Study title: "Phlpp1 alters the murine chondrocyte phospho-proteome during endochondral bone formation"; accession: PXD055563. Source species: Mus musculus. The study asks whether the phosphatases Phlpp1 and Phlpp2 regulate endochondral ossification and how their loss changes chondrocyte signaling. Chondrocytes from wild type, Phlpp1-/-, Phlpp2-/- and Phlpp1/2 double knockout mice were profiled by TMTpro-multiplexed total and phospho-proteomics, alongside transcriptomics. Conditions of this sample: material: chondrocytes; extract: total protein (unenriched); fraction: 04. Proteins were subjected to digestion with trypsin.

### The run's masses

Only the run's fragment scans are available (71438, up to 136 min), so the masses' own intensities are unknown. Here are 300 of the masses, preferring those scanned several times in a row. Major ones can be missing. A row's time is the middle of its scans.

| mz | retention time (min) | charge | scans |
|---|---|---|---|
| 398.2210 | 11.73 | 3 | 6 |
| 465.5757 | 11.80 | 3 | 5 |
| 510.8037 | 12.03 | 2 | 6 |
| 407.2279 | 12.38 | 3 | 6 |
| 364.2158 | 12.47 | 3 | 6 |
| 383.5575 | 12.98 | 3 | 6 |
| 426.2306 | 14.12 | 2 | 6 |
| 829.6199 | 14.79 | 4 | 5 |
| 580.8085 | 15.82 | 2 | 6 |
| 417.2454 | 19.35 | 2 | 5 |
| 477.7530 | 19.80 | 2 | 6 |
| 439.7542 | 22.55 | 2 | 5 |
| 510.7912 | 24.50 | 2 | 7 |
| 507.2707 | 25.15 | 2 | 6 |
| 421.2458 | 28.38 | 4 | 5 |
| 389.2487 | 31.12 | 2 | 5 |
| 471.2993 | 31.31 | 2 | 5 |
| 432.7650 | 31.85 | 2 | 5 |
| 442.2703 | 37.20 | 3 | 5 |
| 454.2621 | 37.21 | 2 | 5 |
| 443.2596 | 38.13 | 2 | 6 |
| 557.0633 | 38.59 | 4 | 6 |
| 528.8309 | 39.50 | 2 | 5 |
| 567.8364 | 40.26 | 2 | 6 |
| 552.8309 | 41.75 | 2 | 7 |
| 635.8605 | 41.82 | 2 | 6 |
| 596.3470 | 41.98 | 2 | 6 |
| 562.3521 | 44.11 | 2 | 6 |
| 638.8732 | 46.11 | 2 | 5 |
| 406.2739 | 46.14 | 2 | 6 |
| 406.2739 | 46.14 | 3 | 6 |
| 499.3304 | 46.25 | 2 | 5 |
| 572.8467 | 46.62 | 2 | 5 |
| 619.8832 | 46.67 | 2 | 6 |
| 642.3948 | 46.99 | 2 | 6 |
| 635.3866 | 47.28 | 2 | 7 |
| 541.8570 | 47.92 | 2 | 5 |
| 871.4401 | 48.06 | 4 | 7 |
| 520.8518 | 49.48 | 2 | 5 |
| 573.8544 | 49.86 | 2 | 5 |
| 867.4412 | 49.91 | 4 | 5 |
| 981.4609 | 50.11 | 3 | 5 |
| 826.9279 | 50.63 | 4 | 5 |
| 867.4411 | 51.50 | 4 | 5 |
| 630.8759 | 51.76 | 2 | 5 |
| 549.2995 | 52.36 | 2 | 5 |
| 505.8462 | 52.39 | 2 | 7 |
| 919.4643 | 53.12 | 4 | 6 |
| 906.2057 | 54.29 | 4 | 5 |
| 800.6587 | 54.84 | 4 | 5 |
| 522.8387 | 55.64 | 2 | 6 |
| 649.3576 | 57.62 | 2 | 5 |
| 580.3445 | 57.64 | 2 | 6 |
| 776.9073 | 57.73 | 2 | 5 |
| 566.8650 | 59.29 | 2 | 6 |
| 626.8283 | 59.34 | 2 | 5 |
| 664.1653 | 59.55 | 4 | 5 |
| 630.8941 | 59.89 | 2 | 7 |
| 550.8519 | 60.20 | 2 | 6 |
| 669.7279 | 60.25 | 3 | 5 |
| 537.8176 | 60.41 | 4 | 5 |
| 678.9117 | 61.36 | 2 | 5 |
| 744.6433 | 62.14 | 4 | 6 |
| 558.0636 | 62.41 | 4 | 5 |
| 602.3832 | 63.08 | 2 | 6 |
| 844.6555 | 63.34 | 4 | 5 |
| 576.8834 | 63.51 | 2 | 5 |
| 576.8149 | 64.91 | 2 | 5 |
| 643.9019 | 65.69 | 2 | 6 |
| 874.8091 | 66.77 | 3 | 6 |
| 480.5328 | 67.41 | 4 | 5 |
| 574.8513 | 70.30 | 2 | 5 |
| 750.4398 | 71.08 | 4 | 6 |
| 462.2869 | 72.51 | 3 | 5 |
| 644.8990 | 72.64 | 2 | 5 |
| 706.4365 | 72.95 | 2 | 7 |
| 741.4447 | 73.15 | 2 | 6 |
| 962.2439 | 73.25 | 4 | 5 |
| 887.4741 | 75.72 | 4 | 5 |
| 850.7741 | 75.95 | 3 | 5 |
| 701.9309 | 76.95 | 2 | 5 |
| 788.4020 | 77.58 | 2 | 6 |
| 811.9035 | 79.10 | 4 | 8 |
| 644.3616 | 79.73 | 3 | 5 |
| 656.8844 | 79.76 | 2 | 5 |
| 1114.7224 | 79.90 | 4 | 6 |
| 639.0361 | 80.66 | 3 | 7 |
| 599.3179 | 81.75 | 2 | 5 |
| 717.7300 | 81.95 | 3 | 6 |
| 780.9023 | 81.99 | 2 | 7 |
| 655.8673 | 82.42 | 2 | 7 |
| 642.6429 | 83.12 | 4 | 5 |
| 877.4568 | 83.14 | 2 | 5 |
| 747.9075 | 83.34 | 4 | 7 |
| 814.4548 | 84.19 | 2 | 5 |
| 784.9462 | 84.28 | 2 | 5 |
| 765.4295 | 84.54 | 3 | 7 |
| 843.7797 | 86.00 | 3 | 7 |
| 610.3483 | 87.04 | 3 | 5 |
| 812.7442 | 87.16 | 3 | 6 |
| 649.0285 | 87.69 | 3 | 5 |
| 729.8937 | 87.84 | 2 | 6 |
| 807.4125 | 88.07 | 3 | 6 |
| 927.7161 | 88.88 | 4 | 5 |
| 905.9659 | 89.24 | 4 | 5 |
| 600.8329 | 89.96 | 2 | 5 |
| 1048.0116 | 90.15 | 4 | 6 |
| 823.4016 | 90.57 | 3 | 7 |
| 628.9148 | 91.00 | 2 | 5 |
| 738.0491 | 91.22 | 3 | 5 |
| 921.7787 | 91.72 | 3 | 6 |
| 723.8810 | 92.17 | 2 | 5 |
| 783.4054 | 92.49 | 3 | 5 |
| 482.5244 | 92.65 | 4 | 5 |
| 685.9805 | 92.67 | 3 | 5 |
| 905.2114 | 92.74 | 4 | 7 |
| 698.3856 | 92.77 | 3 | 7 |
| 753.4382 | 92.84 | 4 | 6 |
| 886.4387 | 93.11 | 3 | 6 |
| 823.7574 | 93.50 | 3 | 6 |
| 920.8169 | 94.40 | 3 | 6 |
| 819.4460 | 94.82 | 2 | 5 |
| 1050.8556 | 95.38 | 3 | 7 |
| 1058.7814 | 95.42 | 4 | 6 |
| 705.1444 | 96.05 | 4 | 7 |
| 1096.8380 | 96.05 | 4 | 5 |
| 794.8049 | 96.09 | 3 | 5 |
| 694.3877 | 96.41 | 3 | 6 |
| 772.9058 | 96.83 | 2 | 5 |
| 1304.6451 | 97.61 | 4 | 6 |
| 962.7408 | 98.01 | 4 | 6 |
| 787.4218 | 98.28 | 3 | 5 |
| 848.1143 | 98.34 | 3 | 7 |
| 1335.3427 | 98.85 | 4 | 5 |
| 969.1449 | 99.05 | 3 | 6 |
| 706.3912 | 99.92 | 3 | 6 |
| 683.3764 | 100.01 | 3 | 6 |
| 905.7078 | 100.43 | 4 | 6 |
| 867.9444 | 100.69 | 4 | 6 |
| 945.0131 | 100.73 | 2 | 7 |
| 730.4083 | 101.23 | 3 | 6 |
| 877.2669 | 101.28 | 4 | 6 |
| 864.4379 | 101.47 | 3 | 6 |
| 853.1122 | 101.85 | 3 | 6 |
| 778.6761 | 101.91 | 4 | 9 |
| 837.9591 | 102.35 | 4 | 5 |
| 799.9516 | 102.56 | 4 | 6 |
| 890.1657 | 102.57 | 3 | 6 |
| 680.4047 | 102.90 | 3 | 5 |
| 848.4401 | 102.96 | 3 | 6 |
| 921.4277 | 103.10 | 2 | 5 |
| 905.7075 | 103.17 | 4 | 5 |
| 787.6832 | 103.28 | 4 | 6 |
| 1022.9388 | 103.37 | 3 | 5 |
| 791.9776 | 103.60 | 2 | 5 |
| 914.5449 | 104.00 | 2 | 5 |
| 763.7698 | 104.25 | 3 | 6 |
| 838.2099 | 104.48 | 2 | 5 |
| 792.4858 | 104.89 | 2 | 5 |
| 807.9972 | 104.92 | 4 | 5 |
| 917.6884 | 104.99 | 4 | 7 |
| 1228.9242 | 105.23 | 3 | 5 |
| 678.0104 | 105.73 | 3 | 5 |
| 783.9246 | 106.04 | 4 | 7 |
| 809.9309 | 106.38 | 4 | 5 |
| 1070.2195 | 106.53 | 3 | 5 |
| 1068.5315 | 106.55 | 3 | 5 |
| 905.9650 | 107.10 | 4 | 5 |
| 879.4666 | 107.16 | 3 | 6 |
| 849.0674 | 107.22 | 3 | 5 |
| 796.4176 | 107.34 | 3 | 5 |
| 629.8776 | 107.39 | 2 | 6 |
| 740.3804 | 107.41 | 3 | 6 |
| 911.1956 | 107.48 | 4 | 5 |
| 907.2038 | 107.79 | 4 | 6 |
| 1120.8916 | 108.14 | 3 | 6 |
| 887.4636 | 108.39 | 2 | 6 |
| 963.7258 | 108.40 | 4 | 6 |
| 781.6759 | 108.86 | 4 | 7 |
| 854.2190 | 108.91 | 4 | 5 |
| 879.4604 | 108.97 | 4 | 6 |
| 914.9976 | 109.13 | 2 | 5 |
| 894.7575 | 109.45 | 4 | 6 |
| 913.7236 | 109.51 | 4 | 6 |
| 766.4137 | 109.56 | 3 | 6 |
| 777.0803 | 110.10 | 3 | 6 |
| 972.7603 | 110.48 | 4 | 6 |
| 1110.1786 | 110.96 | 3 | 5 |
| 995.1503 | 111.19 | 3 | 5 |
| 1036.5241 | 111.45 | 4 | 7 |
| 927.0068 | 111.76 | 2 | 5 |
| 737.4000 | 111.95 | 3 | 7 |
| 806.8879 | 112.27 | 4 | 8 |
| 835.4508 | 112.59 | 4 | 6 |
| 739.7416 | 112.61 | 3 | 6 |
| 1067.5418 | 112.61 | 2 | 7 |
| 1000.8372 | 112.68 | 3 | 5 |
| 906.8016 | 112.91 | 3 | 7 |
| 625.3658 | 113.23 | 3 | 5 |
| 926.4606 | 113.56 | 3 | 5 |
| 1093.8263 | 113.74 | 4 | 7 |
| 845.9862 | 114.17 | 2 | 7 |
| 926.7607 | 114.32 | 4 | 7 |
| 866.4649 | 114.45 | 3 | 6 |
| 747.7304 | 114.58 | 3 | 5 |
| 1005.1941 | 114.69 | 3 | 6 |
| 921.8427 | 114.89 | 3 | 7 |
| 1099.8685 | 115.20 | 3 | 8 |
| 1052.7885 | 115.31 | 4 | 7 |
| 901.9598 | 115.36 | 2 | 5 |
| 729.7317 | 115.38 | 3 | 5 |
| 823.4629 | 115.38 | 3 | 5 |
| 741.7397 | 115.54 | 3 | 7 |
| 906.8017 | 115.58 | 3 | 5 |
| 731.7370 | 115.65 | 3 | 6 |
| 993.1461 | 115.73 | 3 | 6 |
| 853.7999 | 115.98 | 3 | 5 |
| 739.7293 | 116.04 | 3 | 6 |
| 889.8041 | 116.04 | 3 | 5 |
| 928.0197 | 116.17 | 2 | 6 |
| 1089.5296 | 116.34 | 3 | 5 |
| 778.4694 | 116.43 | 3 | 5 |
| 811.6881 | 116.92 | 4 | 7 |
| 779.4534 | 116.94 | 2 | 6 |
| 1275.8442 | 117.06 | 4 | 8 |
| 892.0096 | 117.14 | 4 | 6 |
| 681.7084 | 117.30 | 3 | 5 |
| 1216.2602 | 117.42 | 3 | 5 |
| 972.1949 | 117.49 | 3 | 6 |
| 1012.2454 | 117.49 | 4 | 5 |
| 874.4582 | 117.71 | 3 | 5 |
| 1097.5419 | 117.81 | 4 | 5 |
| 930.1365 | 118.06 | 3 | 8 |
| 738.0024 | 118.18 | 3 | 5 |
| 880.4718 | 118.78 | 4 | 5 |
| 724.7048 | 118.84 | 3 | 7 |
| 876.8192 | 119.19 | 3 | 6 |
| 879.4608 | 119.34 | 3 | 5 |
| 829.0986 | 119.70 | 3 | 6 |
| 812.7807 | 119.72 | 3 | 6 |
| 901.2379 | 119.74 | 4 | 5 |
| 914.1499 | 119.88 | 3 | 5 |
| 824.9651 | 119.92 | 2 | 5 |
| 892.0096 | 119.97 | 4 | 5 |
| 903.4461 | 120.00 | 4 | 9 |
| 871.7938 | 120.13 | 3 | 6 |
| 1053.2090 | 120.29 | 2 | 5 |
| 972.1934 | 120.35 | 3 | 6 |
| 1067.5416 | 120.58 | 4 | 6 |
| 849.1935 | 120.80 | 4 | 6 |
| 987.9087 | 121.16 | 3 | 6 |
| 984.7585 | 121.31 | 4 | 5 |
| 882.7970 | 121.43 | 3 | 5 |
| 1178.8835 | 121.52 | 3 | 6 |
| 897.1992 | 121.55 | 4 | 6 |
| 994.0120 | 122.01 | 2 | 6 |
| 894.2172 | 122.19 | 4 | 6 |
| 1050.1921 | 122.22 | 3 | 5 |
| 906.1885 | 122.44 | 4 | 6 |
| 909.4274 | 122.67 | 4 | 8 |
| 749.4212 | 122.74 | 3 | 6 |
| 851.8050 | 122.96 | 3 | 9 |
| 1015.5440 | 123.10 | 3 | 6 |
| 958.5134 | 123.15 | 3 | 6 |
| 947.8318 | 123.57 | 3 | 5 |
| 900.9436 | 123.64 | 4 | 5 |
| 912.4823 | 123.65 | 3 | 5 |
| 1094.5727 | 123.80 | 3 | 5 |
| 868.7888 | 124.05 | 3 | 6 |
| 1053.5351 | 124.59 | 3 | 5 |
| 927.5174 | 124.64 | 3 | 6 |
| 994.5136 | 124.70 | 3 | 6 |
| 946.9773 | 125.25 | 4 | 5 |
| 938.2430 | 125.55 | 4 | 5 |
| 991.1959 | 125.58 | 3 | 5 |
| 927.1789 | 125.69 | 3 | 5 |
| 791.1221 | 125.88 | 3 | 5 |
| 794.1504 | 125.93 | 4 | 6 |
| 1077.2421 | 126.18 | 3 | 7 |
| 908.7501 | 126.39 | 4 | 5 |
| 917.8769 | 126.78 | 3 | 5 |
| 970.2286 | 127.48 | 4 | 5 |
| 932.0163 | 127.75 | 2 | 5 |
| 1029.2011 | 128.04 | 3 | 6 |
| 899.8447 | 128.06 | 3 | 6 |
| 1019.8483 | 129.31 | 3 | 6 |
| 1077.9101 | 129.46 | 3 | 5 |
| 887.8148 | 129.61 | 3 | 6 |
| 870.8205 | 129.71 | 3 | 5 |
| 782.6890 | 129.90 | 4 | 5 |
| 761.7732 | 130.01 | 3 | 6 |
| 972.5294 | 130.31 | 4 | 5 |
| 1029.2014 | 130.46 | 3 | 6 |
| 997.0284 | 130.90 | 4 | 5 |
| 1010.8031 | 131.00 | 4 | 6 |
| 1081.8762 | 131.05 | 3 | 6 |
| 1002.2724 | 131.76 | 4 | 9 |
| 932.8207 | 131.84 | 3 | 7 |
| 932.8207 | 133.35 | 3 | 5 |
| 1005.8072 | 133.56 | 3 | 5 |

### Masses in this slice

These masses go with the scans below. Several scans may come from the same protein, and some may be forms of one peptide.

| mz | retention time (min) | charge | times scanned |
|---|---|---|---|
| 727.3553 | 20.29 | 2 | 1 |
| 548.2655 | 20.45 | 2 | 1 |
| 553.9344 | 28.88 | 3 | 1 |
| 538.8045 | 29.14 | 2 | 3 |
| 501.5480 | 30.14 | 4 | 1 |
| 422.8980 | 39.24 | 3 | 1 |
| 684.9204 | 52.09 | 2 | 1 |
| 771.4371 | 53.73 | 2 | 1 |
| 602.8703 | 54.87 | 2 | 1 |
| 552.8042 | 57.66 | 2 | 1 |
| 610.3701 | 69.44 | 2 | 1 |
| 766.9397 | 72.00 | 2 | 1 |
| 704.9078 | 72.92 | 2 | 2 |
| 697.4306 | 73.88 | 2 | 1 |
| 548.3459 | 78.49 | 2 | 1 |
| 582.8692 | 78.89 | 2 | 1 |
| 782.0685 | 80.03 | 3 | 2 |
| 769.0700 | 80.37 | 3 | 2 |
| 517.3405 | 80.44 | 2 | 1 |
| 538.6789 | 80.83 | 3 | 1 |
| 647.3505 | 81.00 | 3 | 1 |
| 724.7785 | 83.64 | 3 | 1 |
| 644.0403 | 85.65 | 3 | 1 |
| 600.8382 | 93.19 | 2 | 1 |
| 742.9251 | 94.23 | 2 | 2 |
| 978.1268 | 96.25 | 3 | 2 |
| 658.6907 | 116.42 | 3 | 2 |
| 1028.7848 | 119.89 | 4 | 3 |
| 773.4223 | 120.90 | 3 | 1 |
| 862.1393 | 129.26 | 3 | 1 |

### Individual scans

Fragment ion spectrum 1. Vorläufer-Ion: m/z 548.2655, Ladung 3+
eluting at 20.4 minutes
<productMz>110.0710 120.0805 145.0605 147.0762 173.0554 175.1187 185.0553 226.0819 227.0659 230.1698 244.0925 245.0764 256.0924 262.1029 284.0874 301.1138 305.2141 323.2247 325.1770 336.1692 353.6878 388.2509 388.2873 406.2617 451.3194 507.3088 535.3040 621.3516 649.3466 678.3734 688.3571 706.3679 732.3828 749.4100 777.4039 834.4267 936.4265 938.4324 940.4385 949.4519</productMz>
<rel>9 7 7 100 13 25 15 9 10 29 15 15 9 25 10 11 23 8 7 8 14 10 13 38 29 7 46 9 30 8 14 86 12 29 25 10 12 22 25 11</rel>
Peak labels: 175.12 -> y1; 535.30 -> b2; 649.35 -> b3; 706.37 -> b4; 688.36 -> b4-H2O; 406.26 -> a1; 507.31 -> a2; 621.35 -> a3; 678.37 -> a4; 110.07 -> imm H; 305.21 -> cleaved tag
Sequence: [TMTpro]-ETNGYSGMWHR isolated at M+1 (30%) or [TMTpro]-TENGYSGMWHR isolated at M+1 (10%) or other (60%)
Source protein: Exostosin-like 2 (Extl2, Q9ES89), if the peptide is right

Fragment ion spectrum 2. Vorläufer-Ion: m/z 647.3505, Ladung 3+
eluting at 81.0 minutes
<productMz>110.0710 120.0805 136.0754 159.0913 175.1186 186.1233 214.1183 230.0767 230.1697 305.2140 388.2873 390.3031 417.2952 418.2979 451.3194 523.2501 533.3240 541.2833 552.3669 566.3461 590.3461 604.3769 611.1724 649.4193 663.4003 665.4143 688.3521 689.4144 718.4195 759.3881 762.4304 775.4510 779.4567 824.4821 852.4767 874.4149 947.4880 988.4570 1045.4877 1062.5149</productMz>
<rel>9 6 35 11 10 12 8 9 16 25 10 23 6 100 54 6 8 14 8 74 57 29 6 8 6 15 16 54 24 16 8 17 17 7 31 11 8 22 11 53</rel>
Peak labels: 451.32 -> y1; 566.35 -> y2; 665.41 -> y3; 779.46 -> y4; 418.30 -> b1; 604.38 -> b2; 718.42 -> b3; 947.49 -> b5; 1062.51 -> b6; 762.43 -> y4-NH3; 1045.49 -> b6-NH3; 390.30 -> a1; 186.12 -> VN-CO internal; 214.12 -> VN internal; 230.08 -> ND internal; 159.09 -> imm W; 305.21 -> cleaved tag
Sequence: [TMTpro]-IWNNDDVNVDK[TMTpro] (99%)
Source protein: Nucleolar protein 11 (Nol11, Q8BJW5)
Probably co-isolated: [TMTpro]-LGDVYVNDAFGTAHR (3+), giving 175.12 -> y1; 541.28 -> y5; 590.35 -> b3; 688.35 -> y6; 689.41 -> b4; 759.39 -> y7; 852.48 -> b5; 874.41 -> y8; 988.46 -> y9

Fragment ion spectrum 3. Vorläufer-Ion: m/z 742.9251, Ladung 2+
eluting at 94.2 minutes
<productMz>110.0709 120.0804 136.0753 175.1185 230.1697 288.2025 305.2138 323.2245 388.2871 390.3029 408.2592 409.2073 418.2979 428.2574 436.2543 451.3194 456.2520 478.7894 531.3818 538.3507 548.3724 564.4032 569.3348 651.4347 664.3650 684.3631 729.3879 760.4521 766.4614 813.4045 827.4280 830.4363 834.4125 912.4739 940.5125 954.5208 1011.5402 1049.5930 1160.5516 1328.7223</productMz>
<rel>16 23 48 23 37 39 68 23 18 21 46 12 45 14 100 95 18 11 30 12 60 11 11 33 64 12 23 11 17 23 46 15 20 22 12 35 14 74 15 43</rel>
Peak labels: 451.32 -> y1; 564.40 -> y2; 651.43 -> y3; 766.46 -> y4; 1049.59 -> y6; 436.25 -> b1; 834.41 -> b4; 408.26 -> a1; 305.21 -> cleaved tag
Sequence: [TMTpro]-MPWDSIK[TMTpro] (98%)
Source protein: Endoplasmic reticulum metallopeptidase 1 (Ermp1, Q3UVK0)
Probably co-isolated: [TMTpro]-MLDYLQGSGETPQTDIR (3+), giving 175.12 -> y1; 288.20 -> y2; 664.37 -> b3; 729.39 -> y6; 827.43 -> b4; 830.44 -> y7; 940.51 -> b5; 1160.55 -> y11

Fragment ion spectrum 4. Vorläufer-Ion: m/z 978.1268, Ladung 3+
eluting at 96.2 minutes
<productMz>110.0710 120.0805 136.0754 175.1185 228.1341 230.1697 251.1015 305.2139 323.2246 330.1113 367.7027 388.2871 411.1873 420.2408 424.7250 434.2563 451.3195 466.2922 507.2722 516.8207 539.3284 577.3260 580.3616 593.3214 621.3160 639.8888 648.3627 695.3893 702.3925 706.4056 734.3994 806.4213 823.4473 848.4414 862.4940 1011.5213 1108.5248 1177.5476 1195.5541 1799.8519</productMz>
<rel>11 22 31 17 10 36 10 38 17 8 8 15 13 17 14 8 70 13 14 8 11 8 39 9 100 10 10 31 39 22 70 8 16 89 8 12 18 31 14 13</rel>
Peak labels: 451.32 -> y1; 580.36 -> y2; 695.39 -> y3; 823.45 -> y4; 1011.52 -> y6; 420.24 -> b1; 507.27 -> b2; 621.32 -> b3; 734.40 -> b4; 848.44 -> b5; 1108.52 -> b7; 1195.55 -> b8; 806.42 -> y4-NH3; 1177.55 -> b8-H2O; 593.32 -> a3; 706.41 -> a4; 228.13 -> NI internal; 251.10 -> YS internal; 120.08 -> imm F; 136.08 -> imm Y; 305.21 -> cleaved tag
Sequence: [TMTpro]-DSNINMESVFDYSDSTQDEK[TMTpro] (99%)
Source protein: Nucleolar protein 11 (Nol11, Q8BJW5)

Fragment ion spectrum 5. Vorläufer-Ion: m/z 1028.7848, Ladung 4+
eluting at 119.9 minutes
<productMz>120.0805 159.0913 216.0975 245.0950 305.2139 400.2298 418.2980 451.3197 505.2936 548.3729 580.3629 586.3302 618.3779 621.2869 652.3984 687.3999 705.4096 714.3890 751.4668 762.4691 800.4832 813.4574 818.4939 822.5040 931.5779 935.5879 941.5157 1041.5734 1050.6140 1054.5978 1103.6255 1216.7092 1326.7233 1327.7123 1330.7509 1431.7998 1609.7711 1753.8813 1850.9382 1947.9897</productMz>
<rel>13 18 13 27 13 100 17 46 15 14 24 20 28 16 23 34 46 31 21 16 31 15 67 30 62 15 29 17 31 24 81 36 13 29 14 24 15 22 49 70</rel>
Peak labels: 400.23 -> y4; 586.33 -> y6; 714.39 -> y7; 813.46 -> y8; 941.52 -> y9; 1054.60 -> y10; 1327.71 -> y12; 1753.88 -> y16; 1850.94 -> y17; 1947.99 -> y18; 505.29 -> b2; 618.38 -> b3; 705.41 -> b4; 818.49 -> b5; 931.58 -> b6; 1103.63 -> b8; 1216.71 -> b9; 1330.75 -> b10; 1431.80 -> b11; 687.40 -> b4-H2O; 800.48 -> b5-H2O; 216.10 -> NT internal; 245.10 -> PM[Oxidation] internal; 621.29 -> PPPVDD internal; 159.09 -> imm W; 305.21 -> cleaved tag
Sequence: [TMTpro]-EALSIIGDINTTTVSTPM[Oxidation]PPPVDDSWLQVQSVPAGR (99%)
Source protein: Dynamin-1 (Dnm1, P39053)

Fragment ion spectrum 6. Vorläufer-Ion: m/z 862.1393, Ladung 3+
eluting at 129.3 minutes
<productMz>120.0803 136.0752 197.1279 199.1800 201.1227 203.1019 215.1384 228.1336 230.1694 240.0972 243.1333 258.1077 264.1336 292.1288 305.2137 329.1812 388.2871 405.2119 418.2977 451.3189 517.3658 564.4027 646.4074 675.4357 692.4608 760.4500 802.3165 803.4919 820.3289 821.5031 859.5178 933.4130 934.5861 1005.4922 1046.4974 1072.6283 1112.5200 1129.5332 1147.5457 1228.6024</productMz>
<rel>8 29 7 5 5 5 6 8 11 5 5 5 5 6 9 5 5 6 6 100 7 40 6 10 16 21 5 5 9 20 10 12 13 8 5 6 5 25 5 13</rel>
Peak labels: 451.32 -> y1; 564.40 -> y2; 692.46 -> y3; 821.50 -> y4; 934.59 -> y5; 203.10 -> b2; 820.33 -> b8; 933.41 -> b9; 1046.50 -> b10; 1147.55 -> b11; 675.44 -> y3-NH3; 803.49 -> y4-H2O; 802.32 -> b8-H2O; 1129.53 -> b11-H2O; 1228.60 -> b12-H2O; 197.13 -> LT-H2O internal; 201.12 -> TV internal; 215.14 -> LT internal; 228.13 -> VQ internal; 240.10 -> EQ-H2O internal; 243.13 -> EI internal; 258.11 -> EQ internal; 264.13 -> QY-CO internal; 292.13 -> QY internal; 329.18 -> TVQ internal; 405.21 -> QYL internal; 136.08 -> imm Y; 305.21 -> cleaved tag
Sequence: TTGSTENEILTVQYLLEQIK[TMTpro] (99%)
Source protein: Endoplasmic reticulum metallopeptidase 1 (Ermp1, Q3UVK0)

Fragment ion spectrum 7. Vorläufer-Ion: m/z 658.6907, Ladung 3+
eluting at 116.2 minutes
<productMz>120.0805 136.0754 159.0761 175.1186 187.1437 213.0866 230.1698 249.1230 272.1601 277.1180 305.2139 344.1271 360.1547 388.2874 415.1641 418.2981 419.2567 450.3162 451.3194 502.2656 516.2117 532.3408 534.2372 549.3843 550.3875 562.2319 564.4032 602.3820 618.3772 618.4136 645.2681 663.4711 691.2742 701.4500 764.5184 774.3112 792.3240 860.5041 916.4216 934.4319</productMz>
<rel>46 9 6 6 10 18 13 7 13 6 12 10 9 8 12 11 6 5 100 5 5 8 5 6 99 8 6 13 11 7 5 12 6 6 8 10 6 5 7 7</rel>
Peak labels: 451.32 -> y1; 550.39 -> y2; 663.47 -> y3; 764.52 -> y4; 159.08 -> b2; 272.16 -> b3; 934.43 -> b9; 502.27 -> b5-H2O; 916.42 -> b9-H2O; 213.09 -> PD internal; 249.12 -> FT internal; 277.12 -> FE internal; 344.13 -> PDM internal; 415.16 -> PDMA internal; 562.23 -> PDMAF internal; 691.27 -> PDMAFE internal; 120.08 -> imm F; 305.21 -> cleaved tag
Sequence: TGLFTPDMAFETIVK[TMTpro] (99%)
Source protein: Dynamin-1 (Dnm1, P39053)

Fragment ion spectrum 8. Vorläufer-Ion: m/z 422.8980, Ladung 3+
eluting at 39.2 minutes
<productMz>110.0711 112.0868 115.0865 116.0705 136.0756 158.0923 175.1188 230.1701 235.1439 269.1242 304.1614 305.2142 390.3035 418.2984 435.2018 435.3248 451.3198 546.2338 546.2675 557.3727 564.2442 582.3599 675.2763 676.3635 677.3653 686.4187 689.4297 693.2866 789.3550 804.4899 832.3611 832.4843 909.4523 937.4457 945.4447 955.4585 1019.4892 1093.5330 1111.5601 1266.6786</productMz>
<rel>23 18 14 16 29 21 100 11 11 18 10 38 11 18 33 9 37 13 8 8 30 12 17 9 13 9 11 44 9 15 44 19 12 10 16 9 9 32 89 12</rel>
Peak labels: 175.12 -> y1; 304.16 -> y2; 435.20 -> y3; 564.24 -> y4; 693.29 -> y5; 418.30 -> b1; 832.48 -> b4; 158.09 -> y1-NH3; 546.23 -> y4-H2O; 675.28 -> y5-H2O; 832.36 -> y6-NH3; 557.37 -> b2-NH3; 686.42 -> b3-NH3; 390.30 -> a1; 804.49 -> a4; 1266.68 -> p; 112.09 -> imm R-NH3; 305.21 -> cleaved tag
Sequence: [TMTpro]-LREEMER (99%)
Source protein: Dynamin-1 (Dnm1, P39053) (or a close relative)

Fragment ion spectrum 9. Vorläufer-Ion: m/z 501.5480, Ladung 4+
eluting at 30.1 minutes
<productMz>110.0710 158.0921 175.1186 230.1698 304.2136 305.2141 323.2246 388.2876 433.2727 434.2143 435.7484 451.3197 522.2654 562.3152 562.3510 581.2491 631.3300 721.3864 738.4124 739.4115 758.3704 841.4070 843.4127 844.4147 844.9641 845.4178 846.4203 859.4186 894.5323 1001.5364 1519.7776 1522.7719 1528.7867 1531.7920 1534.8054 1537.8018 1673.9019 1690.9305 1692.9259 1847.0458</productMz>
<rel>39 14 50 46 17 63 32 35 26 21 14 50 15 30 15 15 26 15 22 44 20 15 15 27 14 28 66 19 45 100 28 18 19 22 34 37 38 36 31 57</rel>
Peak labels: 175.12 -> y1; 304.21 -> y2++; 894.53 -> y5; 433.27 -> b1; 562.32 -> b2; 158.09 -> y1-NH3; 305.21 -> cleaved tag
Sequence: [TMTpro]-QEK[TMTpro]DGTEK[TMTpro]R (90%)
Source protein: High mobility group protein HMG-I/HMG-Y (Q3TVP0)

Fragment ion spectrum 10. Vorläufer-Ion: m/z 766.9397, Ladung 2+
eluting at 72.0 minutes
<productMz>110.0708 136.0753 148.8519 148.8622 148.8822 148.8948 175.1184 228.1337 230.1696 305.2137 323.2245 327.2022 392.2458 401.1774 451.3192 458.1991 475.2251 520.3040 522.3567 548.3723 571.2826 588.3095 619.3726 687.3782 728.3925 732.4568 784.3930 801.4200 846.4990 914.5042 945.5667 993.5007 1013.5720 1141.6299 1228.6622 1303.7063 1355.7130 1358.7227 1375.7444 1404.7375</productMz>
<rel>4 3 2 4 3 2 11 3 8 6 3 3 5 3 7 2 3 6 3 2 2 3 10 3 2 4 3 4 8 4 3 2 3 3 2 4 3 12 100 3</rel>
Peak labels: 175.12 -> y1; 475.23 -> y4; 588.31 -> y5; 687.38 -> y6; 801.42 -> y7; 914.50 -> y8; 1013.57 -> y9; 1141.63 -> y10; 392.25 -> b1; 520.30 -> b2; 619.37 -> b3; 732.46 -> b4; 846.50 -> b5; 945.57 -> b6; 401.18 -> y3-NH3; 458.20 -> y4-NH3; 571.28 -> y5-NH3; 784.39 -> y7-NH3; 327.20 -> VIN internal; 305.21 -> cleaved tag
Sequence: [TMTpro]-SQVINVIGNER (99%)
Source protein: Dedicator of cytokinesis protein 1 (Dock1, Q8BUR4)

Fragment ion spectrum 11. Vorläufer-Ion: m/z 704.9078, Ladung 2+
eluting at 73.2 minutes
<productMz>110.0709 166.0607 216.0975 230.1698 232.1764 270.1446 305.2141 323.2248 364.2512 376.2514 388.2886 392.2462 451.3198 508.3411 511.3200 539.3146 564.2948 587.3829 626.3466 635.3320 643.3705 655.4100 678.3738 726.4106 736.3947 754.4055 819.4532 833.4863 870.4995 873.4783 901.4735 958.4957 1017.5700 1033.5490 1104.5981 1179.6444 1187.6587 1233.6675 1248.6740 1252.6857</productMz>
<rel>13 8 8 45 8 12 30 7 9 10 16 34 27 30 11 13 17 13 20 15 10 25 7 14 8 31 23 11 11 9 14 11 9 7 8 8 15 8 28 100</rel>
Peak labels: 451.32 -> y1; 508.34 -> y2; 655.41 -> y3; 870.50 -> y5; 1017.57 -> y6; 392.25 -> b1; 539.31 -> b2; 626.35 -> b3; 754.41 -> b4; 901.47 -> b5; 958.50 -> b6; 736.39 -> b4-H2O; 364.25 -> a1; 511.32 -> a2; 726.41 -> a4; 873.48 -> a5; 305.21 -> cleaved tag
Sequence: [TMTpro]-SFSQFGK[TMTpro] (99%)
Source protein: Heterogeneous nuclear ribonucleoprotein Q (Syncrip, Q7TMK9)

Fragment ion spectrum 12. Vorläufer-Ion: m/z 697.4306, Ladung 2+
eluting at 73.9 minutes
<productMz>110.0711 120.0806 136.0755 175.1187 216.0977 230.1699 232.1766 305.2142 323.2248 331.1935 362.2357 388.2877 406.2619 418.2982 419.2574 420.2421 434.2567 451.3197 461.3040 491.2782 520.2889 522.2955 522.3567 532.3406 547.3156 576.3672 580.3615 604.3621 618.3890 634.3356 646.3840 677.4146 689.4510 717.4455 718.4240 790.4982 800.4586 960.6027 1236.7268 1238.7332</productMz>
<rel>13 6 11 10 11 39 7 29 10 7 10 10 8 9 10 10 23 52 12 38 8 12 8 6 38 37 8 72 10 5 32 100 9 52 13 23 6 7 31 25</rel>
Peak labels: 451.32 -> y1; 580.36 -> y2; 677.41 -> y3; 790.50 -> y4; 960.60 -> y6; 434.26 -> b1; 491.28 -> b2; 604.36 -> b3; 717.45 -> b4; 406.26 -> a1; 576.37 -> a3; 689.45 -> a4; 305.21 -> cleaved tag
Sequence: [TMTpro]-EGILPEK[TMTpro] (99%)
Source protein: Alpha-endosulfine (Ensa, P60840)

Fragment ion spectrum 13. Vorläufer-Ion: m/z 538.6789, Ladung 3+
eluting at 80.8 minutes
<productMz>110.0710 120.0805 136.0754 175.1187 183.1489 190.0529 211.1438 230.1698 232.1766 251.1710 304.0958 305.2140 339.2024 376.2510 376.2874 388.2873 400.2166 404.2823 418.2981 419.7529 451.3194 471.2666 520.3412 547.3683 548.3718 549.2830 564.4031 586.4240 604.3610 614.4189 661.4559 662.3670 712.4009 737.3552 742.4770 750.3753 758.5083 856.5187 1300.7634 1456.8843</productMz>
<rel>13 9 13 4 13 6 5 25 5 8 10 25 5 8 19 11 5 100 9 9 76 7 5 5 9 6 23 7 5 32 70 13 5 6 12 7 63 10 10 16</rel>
Peak labels: 451.32 -> y1; 564.40 -> y2; 661.46 -> y3; 758.51 -> y4; 404.28 -> b1; 614.42 -> b3; 742.48 -> b4; 856.52 -> b5; 376.29 -> a1; 586.42 -> a3; 183.15 -> PL-CO internal; 211.14 -> PL internal; 339.20 -> PLQ internal; 305.21 -> cleaved tag
Sequence: [TMTpro]-VPLQNPPIK[TMTpro] (99%)
Source protein: Dedicator of cytokinesis protein 8 (Dock8, Q8C147)

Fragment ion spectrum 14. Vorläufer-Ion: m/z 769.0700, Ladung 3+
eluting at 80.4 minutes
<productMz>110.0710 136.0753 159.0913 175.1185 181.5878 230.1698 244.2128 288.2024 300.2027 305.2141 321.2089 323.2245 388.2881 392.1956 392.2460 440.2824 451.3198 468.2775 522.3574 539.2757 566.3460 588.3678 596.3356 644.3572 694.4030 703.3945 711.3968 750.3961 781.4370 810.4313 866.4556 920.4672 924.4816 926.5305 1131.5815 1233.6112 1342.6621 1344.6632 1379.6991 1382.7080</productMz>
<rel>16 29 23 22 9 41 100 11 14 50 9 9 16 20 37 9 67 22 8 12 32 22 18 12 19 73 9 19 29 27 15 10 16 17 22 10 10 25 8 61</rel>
Peak labels: 451.32 -> y1; 566.35 -> y2; 694.40 -> y3; 781.44 -> y4; 392.25 -> b1; 588.37 -> b3; 703.39 -> b4; 866.46 -> b5; 136.08 -> imm Y; 159.09 -> imm W; 305.21 -> cleaved tag
Sequence: [TMTpro]-SPVDYGTSAGVWSQDK[TMTpro] (99%)
Source protein: YTH domain-containing family protein 1 (Ythdf1, P59326)

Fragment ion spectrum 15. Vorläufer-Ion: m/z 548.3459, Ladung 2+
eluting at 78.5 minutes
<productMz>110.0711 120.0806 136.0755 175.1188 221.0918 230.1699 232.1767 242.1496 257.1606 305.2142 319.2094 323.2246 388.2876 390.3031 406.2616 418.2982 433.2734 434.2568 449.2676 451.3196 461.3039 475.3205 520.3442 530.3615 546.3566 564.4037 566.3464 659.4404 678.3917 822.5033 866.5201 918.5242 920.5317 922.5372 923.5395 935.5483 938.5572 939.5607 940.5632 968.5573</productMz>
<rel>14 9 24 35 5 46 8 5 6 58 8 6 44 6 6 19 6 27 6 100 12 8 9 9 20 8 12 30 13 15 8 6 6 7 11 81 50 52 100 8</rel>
Peak labels: 175.12 -> y1; 678.39 -> y6; 418.30 -> b1; 475.32 -> b2; 546.36 -> b3; 659.44 -> b4; 822.50 -> b5; 257.16 -> y2-NH3; 390.30 -> a1; 136.08 -> imm Y; 305.21 -> cleaved tag
Sequence: [TMTpro]-IGALYVR (99%)
Source protein: Selenocysteine lyase (Scly, Q9JLI6)

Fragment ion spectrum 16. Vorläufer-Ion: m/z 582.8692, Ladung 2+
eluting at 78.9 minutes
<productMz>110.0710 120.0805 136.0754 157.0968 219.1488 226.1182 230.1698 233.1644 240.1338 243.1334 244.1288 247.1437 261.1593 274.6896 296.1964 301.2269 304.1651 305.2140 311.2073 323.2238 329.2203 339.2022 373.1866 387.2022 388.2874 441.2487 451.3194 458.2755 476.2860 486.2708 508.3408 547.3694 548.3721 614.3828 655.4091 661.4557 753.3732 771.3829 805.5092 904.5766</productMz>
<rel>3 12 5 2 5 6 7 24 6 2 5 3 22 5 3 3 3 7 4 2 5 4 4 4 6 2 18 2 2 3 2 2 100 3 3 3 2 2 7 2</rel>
Peak labels: 451.32 -> y1; 548.37 -> y2; 661.46 -> y3; 805.51 -> y5; 904.58 -> y6; 261.16 -> b2; 486.27 -> b5-H2O; 233.16 -> a2; 157.10 -> VG internal; 219.15 -> FV-CO internal; 226.12 -> VGS-H2O internal; 244.13 -> VGS internal; 247.14 -> FV internal; 304.17 -> FVG internal; 120.08 -> imm F; 305.21 -> cleaved tag
Sequence: LFVGSIPK[TMTpro] (99%)
Source protein: Heterogeneous nuclear ribonucleoprotein Q (Syncrip, Q7TMK9)

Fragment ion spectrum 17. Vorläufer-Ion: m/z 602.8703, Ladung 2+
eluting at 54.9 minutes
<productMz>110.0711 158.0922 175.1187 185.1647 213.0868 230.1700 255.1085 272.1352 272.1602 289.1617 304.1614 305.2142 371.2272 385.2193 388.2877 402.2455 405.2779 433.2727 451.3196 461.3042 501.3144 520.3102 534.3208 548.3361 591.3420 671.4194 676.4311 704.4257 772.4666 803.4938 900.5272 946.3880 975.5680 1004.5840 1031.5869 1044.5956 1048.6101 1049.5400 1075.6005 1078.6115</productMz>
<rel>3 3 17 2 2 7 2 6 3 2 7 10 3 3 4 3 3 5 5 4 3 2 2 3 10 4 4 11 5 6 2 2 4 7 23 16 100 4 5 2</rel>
Peak labels: 175.12 -> y1; 289.16 -> y2; 402.25 -> y3; 501.31 -> y4; 671.42 -> y6; 772.47 -> y7; 433.27 -> b1; 534.32 -> b2; 591.34 -> b3; 704.43 -> b4; 803.49 -> b5; 158.09 -> y1-NH3; 272.14 -> y2-NH3; 385.22 -> y3-NH3; 405.28 -> a1; 676.43 -> a4; 272.16 -> TGI internal; 371.23 -> TGIV internal; 305.21 -> cleaved tag
Sequence: [TMTpro]-QTGIVLNR (99%)
Source protein: Splicing factor 3B subunit 2 (Sf3b2, Q3UJB0)

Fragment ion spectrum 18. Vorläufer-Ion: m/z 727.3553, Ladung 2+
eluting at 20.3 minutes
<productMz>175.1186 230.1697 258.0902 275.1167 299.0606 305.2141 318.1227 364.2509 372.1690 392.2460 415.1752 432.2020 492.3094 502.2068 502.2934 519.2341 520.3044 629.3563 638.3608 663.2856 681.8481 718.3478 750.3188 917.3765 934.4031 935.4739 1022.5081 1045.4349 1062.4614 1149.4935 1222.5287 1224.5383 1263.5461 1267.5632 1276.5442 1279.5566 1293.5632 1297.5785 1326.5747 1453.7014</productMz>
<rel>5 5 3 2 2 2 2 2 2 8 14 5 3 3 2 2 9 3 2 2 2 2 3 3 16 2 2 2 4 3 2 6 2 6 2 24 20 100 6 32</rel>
Peak labels: 175.12 -> y1; 432.20 -> y3; 519.23 -> y4; 663.29 -> y6; 750.32 -> y7; 934.40 -> y9; 1062.46 -> y10; 392.25 -> b1; 520.30 -> b2; 935.47 -> b7; 1022.51 -> b8; 318.12 -> y2-NH3; 415.18 -> y3-NH3; 502.21 -> y4-NH3; 917.38 -> y9-NH3; 1045.43 -> y10-NH3; 502.29 -> b2-H2O; 364.25 -> a1; 492.31 -> a2; 718.35 -> p-H2O++; 1453.70 -> p; 305.21 -> cleaved tag
Sequence: [TMTpro]-SQPSSGSSPC[Carbamidomethyl]R (99%)
Source protein: Actin filament-associated protein 1 (Afap1, Q80YS6)

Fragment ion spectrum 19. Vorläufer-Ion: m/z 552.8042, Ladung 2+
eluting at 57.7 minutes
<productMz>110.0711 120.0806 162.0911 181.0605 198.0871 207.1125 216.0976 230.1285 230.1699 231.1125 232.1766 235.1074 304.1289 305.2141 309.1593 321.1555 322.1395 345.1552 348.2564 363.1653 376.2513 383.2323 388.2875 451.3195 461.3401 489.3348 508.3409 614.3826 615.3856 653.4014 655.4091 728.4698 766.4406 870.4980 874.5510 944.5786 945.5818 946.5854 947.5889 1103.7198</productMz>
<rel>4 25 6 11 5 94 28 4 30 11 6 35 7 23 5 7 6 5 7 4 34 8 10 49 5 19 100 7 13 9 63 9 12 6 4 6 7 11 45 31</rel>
Relative to scan 11, the neutral mass is about 304.21 Da lighter. Recurring here: scan 11's y1, y2, y3 and y5. Shifted by that mass: scan 11's b2 to 235.11, b3 to 322.14.
Peak labels: 451.32 -> y1; 508.34 -> y2; 655.41 -> y3; 870.50 -> y5; 235.11 -> b2; 322.14 -> b3; 766.44 -> y4-NH3; 304.13 -> b3-H2O; 207.11 -> a2; 198.09 -> SQ-H2O internal; 216.10 -> SQ internal; 345.16 -> FSQ-H2O internal; 363.17 -> FSQ internal; 120.08 -> imm F; 305.21 -> cleaved tag
Sequence: SFSQFGK[TMTpro] (98%)
Source protein: Heterogeneous nuclear ribonucleoprotein Q (Syncrip, Q7TMK9)

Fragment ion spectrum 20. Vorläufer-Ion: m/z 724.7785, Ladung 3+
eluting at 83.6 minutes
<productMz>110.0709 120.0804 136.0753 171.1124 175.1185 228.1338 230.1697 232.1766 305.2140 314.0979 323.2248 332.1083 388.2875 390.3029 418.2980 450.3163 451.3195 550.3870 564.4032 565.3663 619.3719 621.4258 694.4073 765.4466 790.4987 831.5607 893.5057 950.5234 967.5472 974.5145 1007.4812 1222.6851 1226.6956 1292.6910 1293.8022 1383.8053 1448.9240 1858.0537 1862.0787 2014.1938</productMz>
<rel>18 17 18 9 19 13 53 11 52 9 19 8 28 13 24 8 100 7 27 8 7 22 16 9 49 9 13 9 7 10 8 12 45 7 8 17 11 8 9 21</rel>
Peak labels: 451.32 -> y1; 564.40 -> y2; 790.50 -> y4; 418.30 -> b1; 565.37 -> b2; 694.41 -> b3; 765.45 -> b4; 893.51 -> b5; 950.52 -> b6; 390.30 -> a1; 120.08 -> imm F; 305.21 -> cleaved tag
Sequence: [TMTpro]-LFEAQGK[TMTpro]PELK[TMTpro] (99%)
Source protein: p53 and DNA damage-regulated protein 1 (Pdrg1, P59048)

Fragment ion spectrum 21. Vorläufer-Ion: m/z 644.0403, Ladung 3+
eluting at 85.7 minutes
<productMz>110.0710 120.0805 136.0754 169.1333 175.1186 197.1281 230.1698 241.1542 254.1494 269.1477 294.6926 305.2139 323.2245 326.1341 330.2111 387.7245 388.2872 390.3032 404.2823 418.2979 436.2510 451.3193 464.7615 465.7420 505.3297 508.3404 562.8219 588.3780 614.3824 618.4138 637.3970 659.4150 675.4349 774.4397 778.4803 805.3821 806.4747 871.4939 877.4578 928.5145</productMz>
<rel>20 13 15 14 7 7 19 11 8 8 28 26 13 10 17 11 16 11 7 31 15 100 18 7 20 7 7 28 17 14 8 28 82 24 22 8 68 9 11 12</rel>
Peak labels: 451.32 -> y1; 588.38 -> y2; 294.69 -> y2++; 659.42 -> y3; 330.21 -> y3++; 774.44 -> y4; 387.72 -> y4++; 871.49 -> y5; 436.25 -> y5++; 928.51 -> y6; 464.76 -> y6++; 562.82 -> y8++; 418.30 -> b1; 505.33 -> b2; 618.41 -> b3; 675.43 -> b4; 806.47 -> b5; 390.30 -> a1; 778.48 -> a5; 169.13 -> PV-CO internal; 197.13 -> PV internal; 254.15 -> PVG internal; 110.07 -> imm H; 305.21 -> cleaved tag
Sequence: [TMTpro]-ISLGMPVGPN[Deamidated]AHK[TMTpro] (99%)
Source protein: Splicing factor 3B subunit 2 (Sf3b2, Q3UJB0)

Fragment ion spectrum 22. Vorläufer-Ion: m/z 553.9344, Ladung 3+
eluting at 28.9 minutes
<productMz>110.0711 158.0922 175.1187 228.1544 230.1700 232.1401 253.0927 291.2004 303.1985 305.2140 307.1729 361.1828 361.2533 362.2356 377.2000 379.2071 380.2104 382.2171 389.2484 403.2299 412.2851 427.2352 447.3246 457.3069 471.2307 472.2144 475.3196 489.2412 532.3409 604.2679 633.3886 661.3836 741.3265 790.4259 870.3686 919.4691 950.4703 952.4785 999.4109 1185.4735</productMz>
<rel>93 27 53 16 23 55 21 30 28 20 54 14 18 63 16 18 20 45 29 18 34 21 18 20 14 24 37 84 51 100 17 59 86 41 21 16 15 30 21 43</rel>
Peak labels: 175.12 -> y1; 232.14 -> y2; 361.18 -> y3; 489.24 -> y4; 604.27 -> y5; 741.33 -> y6; 870.37 -> y7; 999.41 -> y8; 1185.47 -> y10; 362.24 -> b1; 475.32 -> b2; 532.34 -> b3; 661.38 -> b4; 790.43 -> b5; 919.47 -> b6; 158.09 -> y1-NH3; 471.23 -> y4-H2O; 472.21 -> y4-NH3; 457.31 -> b2-H2O; 447.32 -> a2; 633.39 -> a4; 253.09 -> HD internal; 110.07 -> imm H; 305.21 -> cleaved tag
Sequence: [TMTpro]-GIGEEEHDQEGR (99%)
Source protein: DNA repair nuclease/redox regulator APEX1 (Apex1, P28352)

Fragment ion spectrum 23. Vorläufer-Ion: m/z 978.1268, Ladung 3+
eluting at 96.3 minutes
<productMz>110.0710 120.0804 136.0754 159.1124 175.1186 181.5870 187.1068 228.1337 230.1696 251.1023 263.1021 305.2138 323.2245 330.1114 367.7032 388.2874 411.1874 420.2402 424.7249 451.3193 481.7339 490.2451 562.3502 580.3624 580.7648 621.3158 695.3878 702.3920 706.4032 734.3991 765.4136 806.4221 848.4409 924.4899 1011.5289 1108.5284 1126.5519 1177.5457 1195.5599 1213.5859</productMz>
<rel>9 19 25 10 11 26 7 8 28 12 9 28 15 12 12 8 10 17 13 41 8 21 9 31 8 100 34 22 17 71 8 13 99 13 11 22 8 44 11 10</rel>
The same precursor as scan 4 and at about the same time. Shared peaks include that scan's b4, b5, b7, b8, y1, y2, y3 and y6.
Peak labels: 451.32 -> y1; 580.36 -> y2; 695.39 -> y3; 924.49 -> y5; 1011.53 -> y6; 1126.55 -> y7; 1213.59 -> y8; 420.24 -> b1; 621.32 -> b3; 734.40 -> b4; 848.44 -> b5; 1108.53 -> b7; 1195.56 -> b8; 562.35 -> y2-H2O; 806.42 -> y4-NH3; 1177.55 -> b8-H2O; 706.40 -> a4; 159.11 -> SV-CO internal; 187.11 -> SV internal; 228.13 -> NI internal; 251.10 -> YS internal; 263.10 -> FD internal; 120.08 -> imm F; 136.08 -> imm Y; 305.21 -> cleaved tag
Sequence: [TMTpro]-DSNINMESVFDYSDSTQDEK[TMTpro] (99%)
Source protein: Nucleolar protein 11 (Nol11, Q8BJW5)

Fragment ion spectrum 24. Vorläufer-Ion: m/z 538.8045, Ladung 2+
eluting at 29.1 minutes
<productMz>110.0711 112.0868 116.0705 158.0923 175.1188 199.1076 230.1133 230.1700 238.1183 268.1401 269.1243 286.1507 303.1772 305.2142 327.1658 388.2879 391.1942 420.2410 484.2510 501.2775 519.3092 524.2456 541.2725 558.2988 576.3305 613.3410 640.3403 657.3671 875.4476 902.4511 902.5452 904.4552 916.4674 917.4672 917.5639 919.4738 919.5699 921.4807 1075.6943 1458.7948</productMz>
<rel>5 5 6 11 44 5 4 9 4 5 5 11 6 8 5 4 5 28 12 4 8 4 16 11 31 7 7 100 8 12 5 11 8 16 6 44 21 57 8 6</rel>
Peak labels: 175.12 -> y1; 303.18 -> y2; 501.28 -> y4; 558.30 -> y5; 657.37 -> y6; 420.24 -> b1; 519.31 -> b2; 576.33 -> b3; 158.09 -> y1-NH3; 286.15 -> y2-NH3; 484.25 -> y4-NH3; 541.27 -> y5-NH3; 640.34 -> y6-NH3; 199.11 -> PT internal; 230.11 -> TQ internal; 327.17 -> PTQ internal; 112.09 -> imm R-NH3; 305.21 -> cleaved tag
Sequence: [TMTpro]-DVGPTQR (99%)
Source protein: Dedicator of cytokinesis protein 1 (Dock1, Q8BUR4)

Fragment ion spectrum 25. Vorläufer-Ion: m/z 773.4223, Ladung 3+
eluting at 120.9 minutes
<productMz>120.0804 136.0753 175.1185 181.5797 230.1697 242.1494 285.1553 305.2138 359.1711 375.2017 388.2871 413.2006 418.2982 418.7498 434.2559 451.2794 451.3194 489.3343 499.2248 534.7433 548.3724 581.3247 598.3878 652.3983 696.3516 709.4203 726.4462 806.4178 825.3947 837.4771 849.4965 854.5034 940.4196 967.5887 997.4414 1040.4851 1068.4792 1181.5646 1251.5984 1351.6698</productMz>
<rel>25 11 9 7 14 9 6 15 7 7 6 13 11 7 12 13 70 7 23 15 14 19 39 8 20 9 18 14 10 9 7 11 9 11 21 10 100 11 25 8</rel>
Peak labels: 451.32 -> y1; 598.39 -> y2; 726.45 -> y3; 854.50 -> y4; 967.59 -> y5; 434.26 -> b1; 581.32 -> b2; 696.35 -> b3; 825.39 -> b4; 940.42 -> b5; 997.44 -> b6; 1068.48 -> b7; 1181.56 -> b8; 1351.67 -> b10; 709.42 -> y3-NH3; 837.48 -> y4-NH3; 1040.49 -> a7; 242.15 -> LQ internal; 120.08 -> imm F; 305.21 -> cleaved tag
Sequence: [TMTpro]-EFN[Deamidated]EDGALAVLQQFK[TMTpro] (99%)
Source protein: Heterogeneous nuclear ribonucleoprotein Q (Syncrip, Q7TMK9)

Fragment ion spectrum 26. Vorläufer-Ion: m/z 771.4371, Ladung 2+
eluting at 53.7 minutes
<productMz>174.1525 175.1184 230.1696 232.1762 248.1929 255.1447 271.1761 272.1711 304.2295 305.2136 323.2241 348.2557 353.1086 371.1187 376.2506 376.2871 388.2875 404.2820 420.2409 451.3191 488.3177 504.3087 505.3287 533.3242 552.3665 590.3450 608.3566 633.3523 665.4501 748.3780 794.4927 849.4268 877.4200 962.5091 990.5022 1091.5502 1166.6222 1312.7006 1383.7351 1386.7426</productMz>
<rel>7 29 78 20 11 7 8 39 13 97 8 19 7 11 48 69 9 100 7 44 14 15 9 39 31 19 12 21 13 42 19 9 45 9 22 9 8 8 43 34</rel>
Peak labels: 451.32 -> y1; 552.37 -> y2; 665.45 -> y3; 794.49 -> y4; 1166.62 -> y7; 376.25 -> b1; 504.31 -> b2; 633.35 -> b3; 748.38 -> b4; 877.42 -> b5; 990.50 -> b6; 1091.55 -> b7; 348.26 -> a1; 849.43 -> a5; 962.51 -> a6; 305.21 -> cleaved tag
Sequence: [TMTpro]-AQEDELTK[TMTpro] (99%)
Source protein: Isoform 5 of Formin-1 (Fmn1, Q05860-5) (or a close relative)

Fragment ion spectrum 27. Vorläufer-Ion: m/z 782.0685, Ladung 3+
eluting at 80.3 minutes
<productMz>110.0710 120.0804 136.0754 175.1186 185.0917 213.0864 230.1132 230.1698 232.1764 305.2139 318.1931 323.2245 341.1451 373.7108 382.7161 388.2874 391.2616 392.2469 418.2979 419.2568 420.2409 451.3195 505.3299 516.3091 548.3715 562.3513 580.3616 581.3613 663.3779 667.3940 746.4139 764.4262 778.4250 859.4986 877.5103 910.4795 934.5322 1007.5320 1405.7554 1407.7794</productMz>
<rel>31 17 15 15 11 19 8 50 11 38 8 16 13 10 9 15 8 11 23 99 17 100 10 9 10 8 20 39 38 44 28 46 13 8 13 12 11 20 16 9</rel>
Peak labels: 451.32 -> y1; 580.36 -> y2; 667.39 -> y3; 910.48 -> y5; 1007.53 -> y6; 419.26 -> b1; 516.31 -> b2; 663.38 -> b3; 764.43 -> b4; 877.51 -> b5; 934.53 -> b6; 562.35 -> y2-H2O; 778.43 -> y4-NH3; 746.41 -> b4-H2O; 859.50 -> b5-H2O; 391.26 -> a1; 185.09 -> PD-CO internal; 213.09 -> PD internal; 341.15 -> PDQ internal; 120.08 -> imm F; 305.21 -> cleaved tag
Sequence: [TMTpro]-NPFTLGDSSNPDQSEK[TMTpro] (99%)
Source protein: Zinc finger protein ZPR1 (Zpr1, Q62384)

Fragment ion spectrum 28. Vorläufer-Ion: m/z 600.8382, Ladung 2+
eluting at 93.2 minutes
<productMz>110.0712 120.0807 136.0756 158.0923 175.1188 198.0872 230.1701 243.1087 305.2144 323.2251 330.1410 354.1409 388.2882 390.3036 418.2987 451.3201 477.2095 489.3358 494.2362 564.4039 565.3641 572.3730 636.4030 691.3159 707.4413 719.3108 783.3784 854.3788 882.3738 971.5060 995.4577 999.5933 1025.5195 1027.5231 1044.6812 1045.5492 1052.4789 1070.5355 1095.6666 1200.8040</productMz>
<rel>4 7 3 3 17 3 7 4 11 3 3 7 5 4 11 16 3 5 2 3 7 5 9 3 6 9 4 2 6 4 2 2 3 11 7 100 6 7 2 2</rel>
Peak labels: 175.12 -> y1; 494.24 -> y4; 783.38 -> y7; 418.30 -> b1; 489.34 -> b2; 636.40 -> b3; 707.44 -> b4; 158.09 -> y1-NH3; 330.14 -> y3-NH3; 477.21 -> y4-NH3; 390.30 -> a1; 120.08 -> imm F; 305.21 -> cleaved tag
Sequence: [TMTpro]-LAFAFGDR (99%)
Source protein: Dystroglycan 1 (Dag1, Q62165)

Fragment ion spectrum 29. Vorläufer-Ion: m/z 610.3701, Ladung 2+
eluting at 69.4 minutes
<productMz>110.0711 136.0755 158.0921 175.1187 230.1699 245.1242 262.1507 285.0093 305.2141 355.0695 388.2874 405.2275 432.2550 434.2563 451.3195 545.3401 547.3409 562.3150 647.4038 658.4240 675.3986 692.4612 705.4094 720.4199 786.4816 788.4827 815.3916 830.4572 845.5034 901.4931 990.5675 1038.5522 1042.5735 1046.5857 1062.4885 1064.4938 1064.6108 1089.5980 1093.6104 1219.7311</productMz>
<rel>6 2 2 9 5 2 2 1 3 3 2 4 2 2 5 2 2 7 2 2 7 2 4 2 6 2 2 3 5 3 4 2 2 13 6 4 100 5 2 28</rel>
Peak labels: 175.12 -> y1; 262.15 -> y2; 432.26 -> y4; 545.34 -> y5; 658.42 -> y6; 786.48 -> y7; 434.26 -> b1; 562.32 -> b2; 675.40 -> b3; 788.48 -> b4; 845.50 -> b5; 158.09 -> y1-NH3; 245.12 -> y2-NH3; 647.40 -> a3; 1219.73 -> p; 305.21 -> cleaved tag
Sequence: [TMTpro]-EQIIGLSR (99%)
Source protein: Dystroglycan 1 (Dag1, Q62165)

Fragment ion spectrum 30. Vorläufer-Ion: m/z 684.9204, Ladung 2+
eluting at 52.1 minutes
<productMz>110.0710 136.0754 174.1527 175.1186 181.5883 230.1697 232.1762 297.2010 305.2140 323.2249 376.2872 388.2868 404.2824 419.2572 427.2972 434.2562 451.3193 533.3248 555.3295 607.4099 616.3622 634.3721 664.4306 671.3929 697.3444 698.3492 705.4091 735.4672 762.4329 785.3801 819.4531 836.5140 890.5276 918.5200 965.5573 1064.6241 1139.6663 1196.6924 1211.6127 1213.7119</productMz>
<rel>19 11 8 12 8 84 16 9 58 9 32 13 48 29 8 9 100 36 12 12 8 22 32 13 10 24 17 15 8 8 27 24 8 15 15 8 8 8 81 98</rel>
Peak labels: 451.32 -> y1; 607.41 -> y3; 664.43 -> y4; 735.47 -> y5; 836.51 -> y6; 965.56 -> y7; 404.28 -> b1; 533.32 -> b2; 634.37 -> b3; 705.41 -> b4; 762.43 -> b5; 819.45 -> b6; 918.52 -> b7; 616.36 -> b3-H2O; 376.29 -> a1; 890.53 -> a7; 305.21 -> cleaved tag
Sequence: [TMTpro]-VETAGGVK[TMTpro] (99%)
Source protein: Actin filament-associated protein 1 (Afap1, Q80YS6)

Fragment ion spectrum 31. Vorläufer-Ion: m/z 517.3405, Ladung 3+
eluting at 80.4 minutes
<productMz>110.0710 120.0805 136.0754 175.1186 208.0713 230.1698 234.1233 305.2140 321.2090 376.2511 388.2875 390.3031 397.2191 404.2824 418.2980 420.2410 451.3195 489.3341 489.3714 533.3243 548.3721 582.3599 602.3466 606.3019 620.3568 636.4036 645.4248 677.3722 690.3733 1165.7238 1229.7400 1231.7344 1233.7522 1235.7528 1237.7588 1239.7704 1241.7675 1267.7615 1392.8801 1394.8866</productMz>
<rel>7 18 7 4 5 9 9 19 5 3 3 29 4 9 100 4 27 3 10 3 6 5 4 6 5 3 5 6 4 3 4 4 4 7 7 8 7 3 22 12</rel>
Peak labels: 451.32 -> y1; 548.37 -> y2; 645.42 -> y3; 376.25 -> b1; 489.33 -> b2; 636.40 -> b3; 120.08 -> imm F; 305.21 -> cleaved tag
Sequence: [TMTpro]-ALFIRPPK[TMTpro] (85%) or other (15%)
Source protein: Isoform 5 of Formin-1 (Fmn1, Q05860-5)

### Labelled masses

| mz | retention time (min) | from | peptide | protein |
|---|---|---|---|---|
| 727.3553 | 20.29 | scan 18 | [TMTpro]-SQPSSGSSPC[Carbamidomethyl]R | Afap1 |
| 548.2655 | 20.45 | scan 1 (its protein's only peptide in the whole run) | [TMTpro]-ETNGYSGMWHR isolated at M+1 (only a guess) | Extl2, if the peptide is right (rests on one peptide) |
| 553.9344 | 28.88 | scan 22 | [TMTpro]-GIGEEEHDQEGR | Apex1 |
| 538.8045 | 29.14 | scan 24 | [TMTpro]-DVGPTQR | Dock1 |
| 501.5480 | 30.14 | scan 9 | [TMTpro]-QEK[TMTpro]DGTEK[TMTpro]R | High mobility group protein HMG-I/HMG-Y (Q3TVP0) |
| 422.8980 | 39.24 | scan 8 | [TMTpro]-LREEMER | Dnm1 (or a close relative) |
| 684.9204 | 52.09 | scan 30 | [TMTpro]-VETAGGVK[TMTpro] | Afap1 |
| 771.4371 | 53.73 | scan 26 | [TMTpro]-AQEDELTK[TMTpro] | Fmn1 (or a close relative) |
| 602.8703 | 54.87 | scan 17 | [TMTpro]-QTGIVLNR | Sf3b2 |
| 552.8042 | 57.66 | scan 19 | SFSQFGK[TMTpro] | Syncrip |
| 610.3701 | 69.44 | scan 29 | [TMTpro]-EQIIGLSR | Dag1 |
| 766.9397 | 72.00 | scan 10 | [TMTpro]-SQVINVIGNER | Dock1 |
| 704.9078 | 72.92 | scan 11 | [TMTpro]-SFSQFGK[TMTpro] | Syncrip |
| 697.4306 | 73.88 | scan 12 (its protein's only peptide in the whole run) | [TMTpro]-EGILPEK[TMTpro] | Ensa (rests on one peptide) |
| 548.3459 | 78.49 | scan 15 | [TMTpro]-IGALYVR | Scly |
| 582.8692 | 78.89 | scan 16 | LFVGSIPK[TMTpro] | Syncrip |
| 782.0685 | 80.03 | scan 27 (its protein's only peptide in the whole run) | [TMTpro]-NPFTLGDSSNPDQSEK[TMTpro] | Zpr1 (rests on one peptide) |
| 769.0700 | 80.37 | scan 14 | [TMTpro]-SPVDYGTSAGVWSQDK[TMTpro] | Ythdf1 |
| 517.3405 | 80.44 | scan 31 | [TMTpro]-ALFIRPPK[TMTpro] | Fmn1 |
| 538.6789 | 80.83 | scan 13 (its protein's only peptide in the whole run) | [TMTpro]-VPLQNPPIK[TMTpro] | Dock8 (rests on one peptide) |
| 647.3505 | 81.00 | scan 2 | [TMTpro]-IWNNDDVNVDK[TMTpro] | Nol11 |
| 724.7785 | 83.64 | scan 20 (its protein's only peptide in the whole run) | [TMTpro]-LFEAQGK[TMTpro]PELK[TMTpro] | Pdrg1 (rests on one peptide) |
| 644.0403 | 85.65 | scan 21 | [TMTpro]-ISLGMPVGPN[Deamidated]AHK[TMTpro] | Sf3b2 |
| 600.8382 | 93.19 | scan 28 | [TMTpro]-LAFAFGDR | Dag1 |
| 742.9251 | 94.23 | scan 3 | [TMTpro]-MPWDSIK[TMTpro] | Ermp1 |
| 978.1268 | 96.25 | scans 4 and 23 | [TMTpro]-DSNINMESVFDYSDSTQDEK[TMTpro] | Nol11 |
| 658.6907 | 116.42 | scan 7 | TGLFTPDMAFETIVK[TMTpro] | Dnm1 |
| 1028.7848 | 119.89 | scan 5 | [TMTpro]-EALSIIGDINTTTVSTPM[Oxidation]PPPVDDSWLQVQSVPAGR | Dnm1 |
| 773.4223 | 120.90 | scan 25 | [TMTpro]-EFN[Deamidated]EDGALAVLQQFK[TMTpro] | Syncrip |
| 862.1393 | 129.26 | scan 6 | TTGSTENEILTVQYLLEQIK[TMTpro] | Ermp1 |

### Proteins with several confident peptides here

- Scans 2, 4 and 23: 2 peptides of Nucleolar protein 11 (Nol11, Q8BJW5). These scans cover residues 89-99 and 516-535 of its 723 residues.
- Scans 3 and 6: 2 peptides of Endoplasmic reticulum metallopeptidase 1 (Ermp1, Q3UVK0). These scans cover residues 120-139 and 777-783 of its 898 residues.
- Scans 5, 7 and 8: 3 peptides of Dynamin-1 (Dnm1, P39053). These scans cover residues 400-414, 452-458 and 737-772 of its 867 residues. 1 of the peptides could also come from a close relative.
- Scans 10 and 24: 2 peptides of Dedicator of cytokinesis protein 1 (Dock1, Q8BUR4). These scans cover residues 895-901 and 1743-1753 of its 1865 residues.
- Scans 11, 16, 19 and 25: 3 peptides of Heterogeneous nuclear ribonucleoprotein Q (Syncrip, Q7TMK9). These scans cover residues 67-81, 245-252 and 357-363 of its 623 residues.
- Scans 17 and 21: 2 peptides of Splicing factor 3B subunit 2 (Sf3b2, Q3UJB0). These scans cover residues 60-67 and 598-610 of its 878 residues.
- Scans 18 and 30: 2 peptides of Actin filament-associated protein 1 (Afap1, Q80YS6). These scans cover residues 538-545 and 705-715 of its 731 residues.
- Scans 26 and 31: 2 peptides of Isoform 5 of Formin-1 (Fmn1, Q05860-5). These scans cover residues 406-413 and 883-890 of its 1204 residues. 1 of the peptides could also come from a close relative.
- Scans 28 and 29: 2 peptides of Dystroglycan 1 (Dag1, Q62165). These scans cover residues 631-638 and 670-677 of its 893 residues.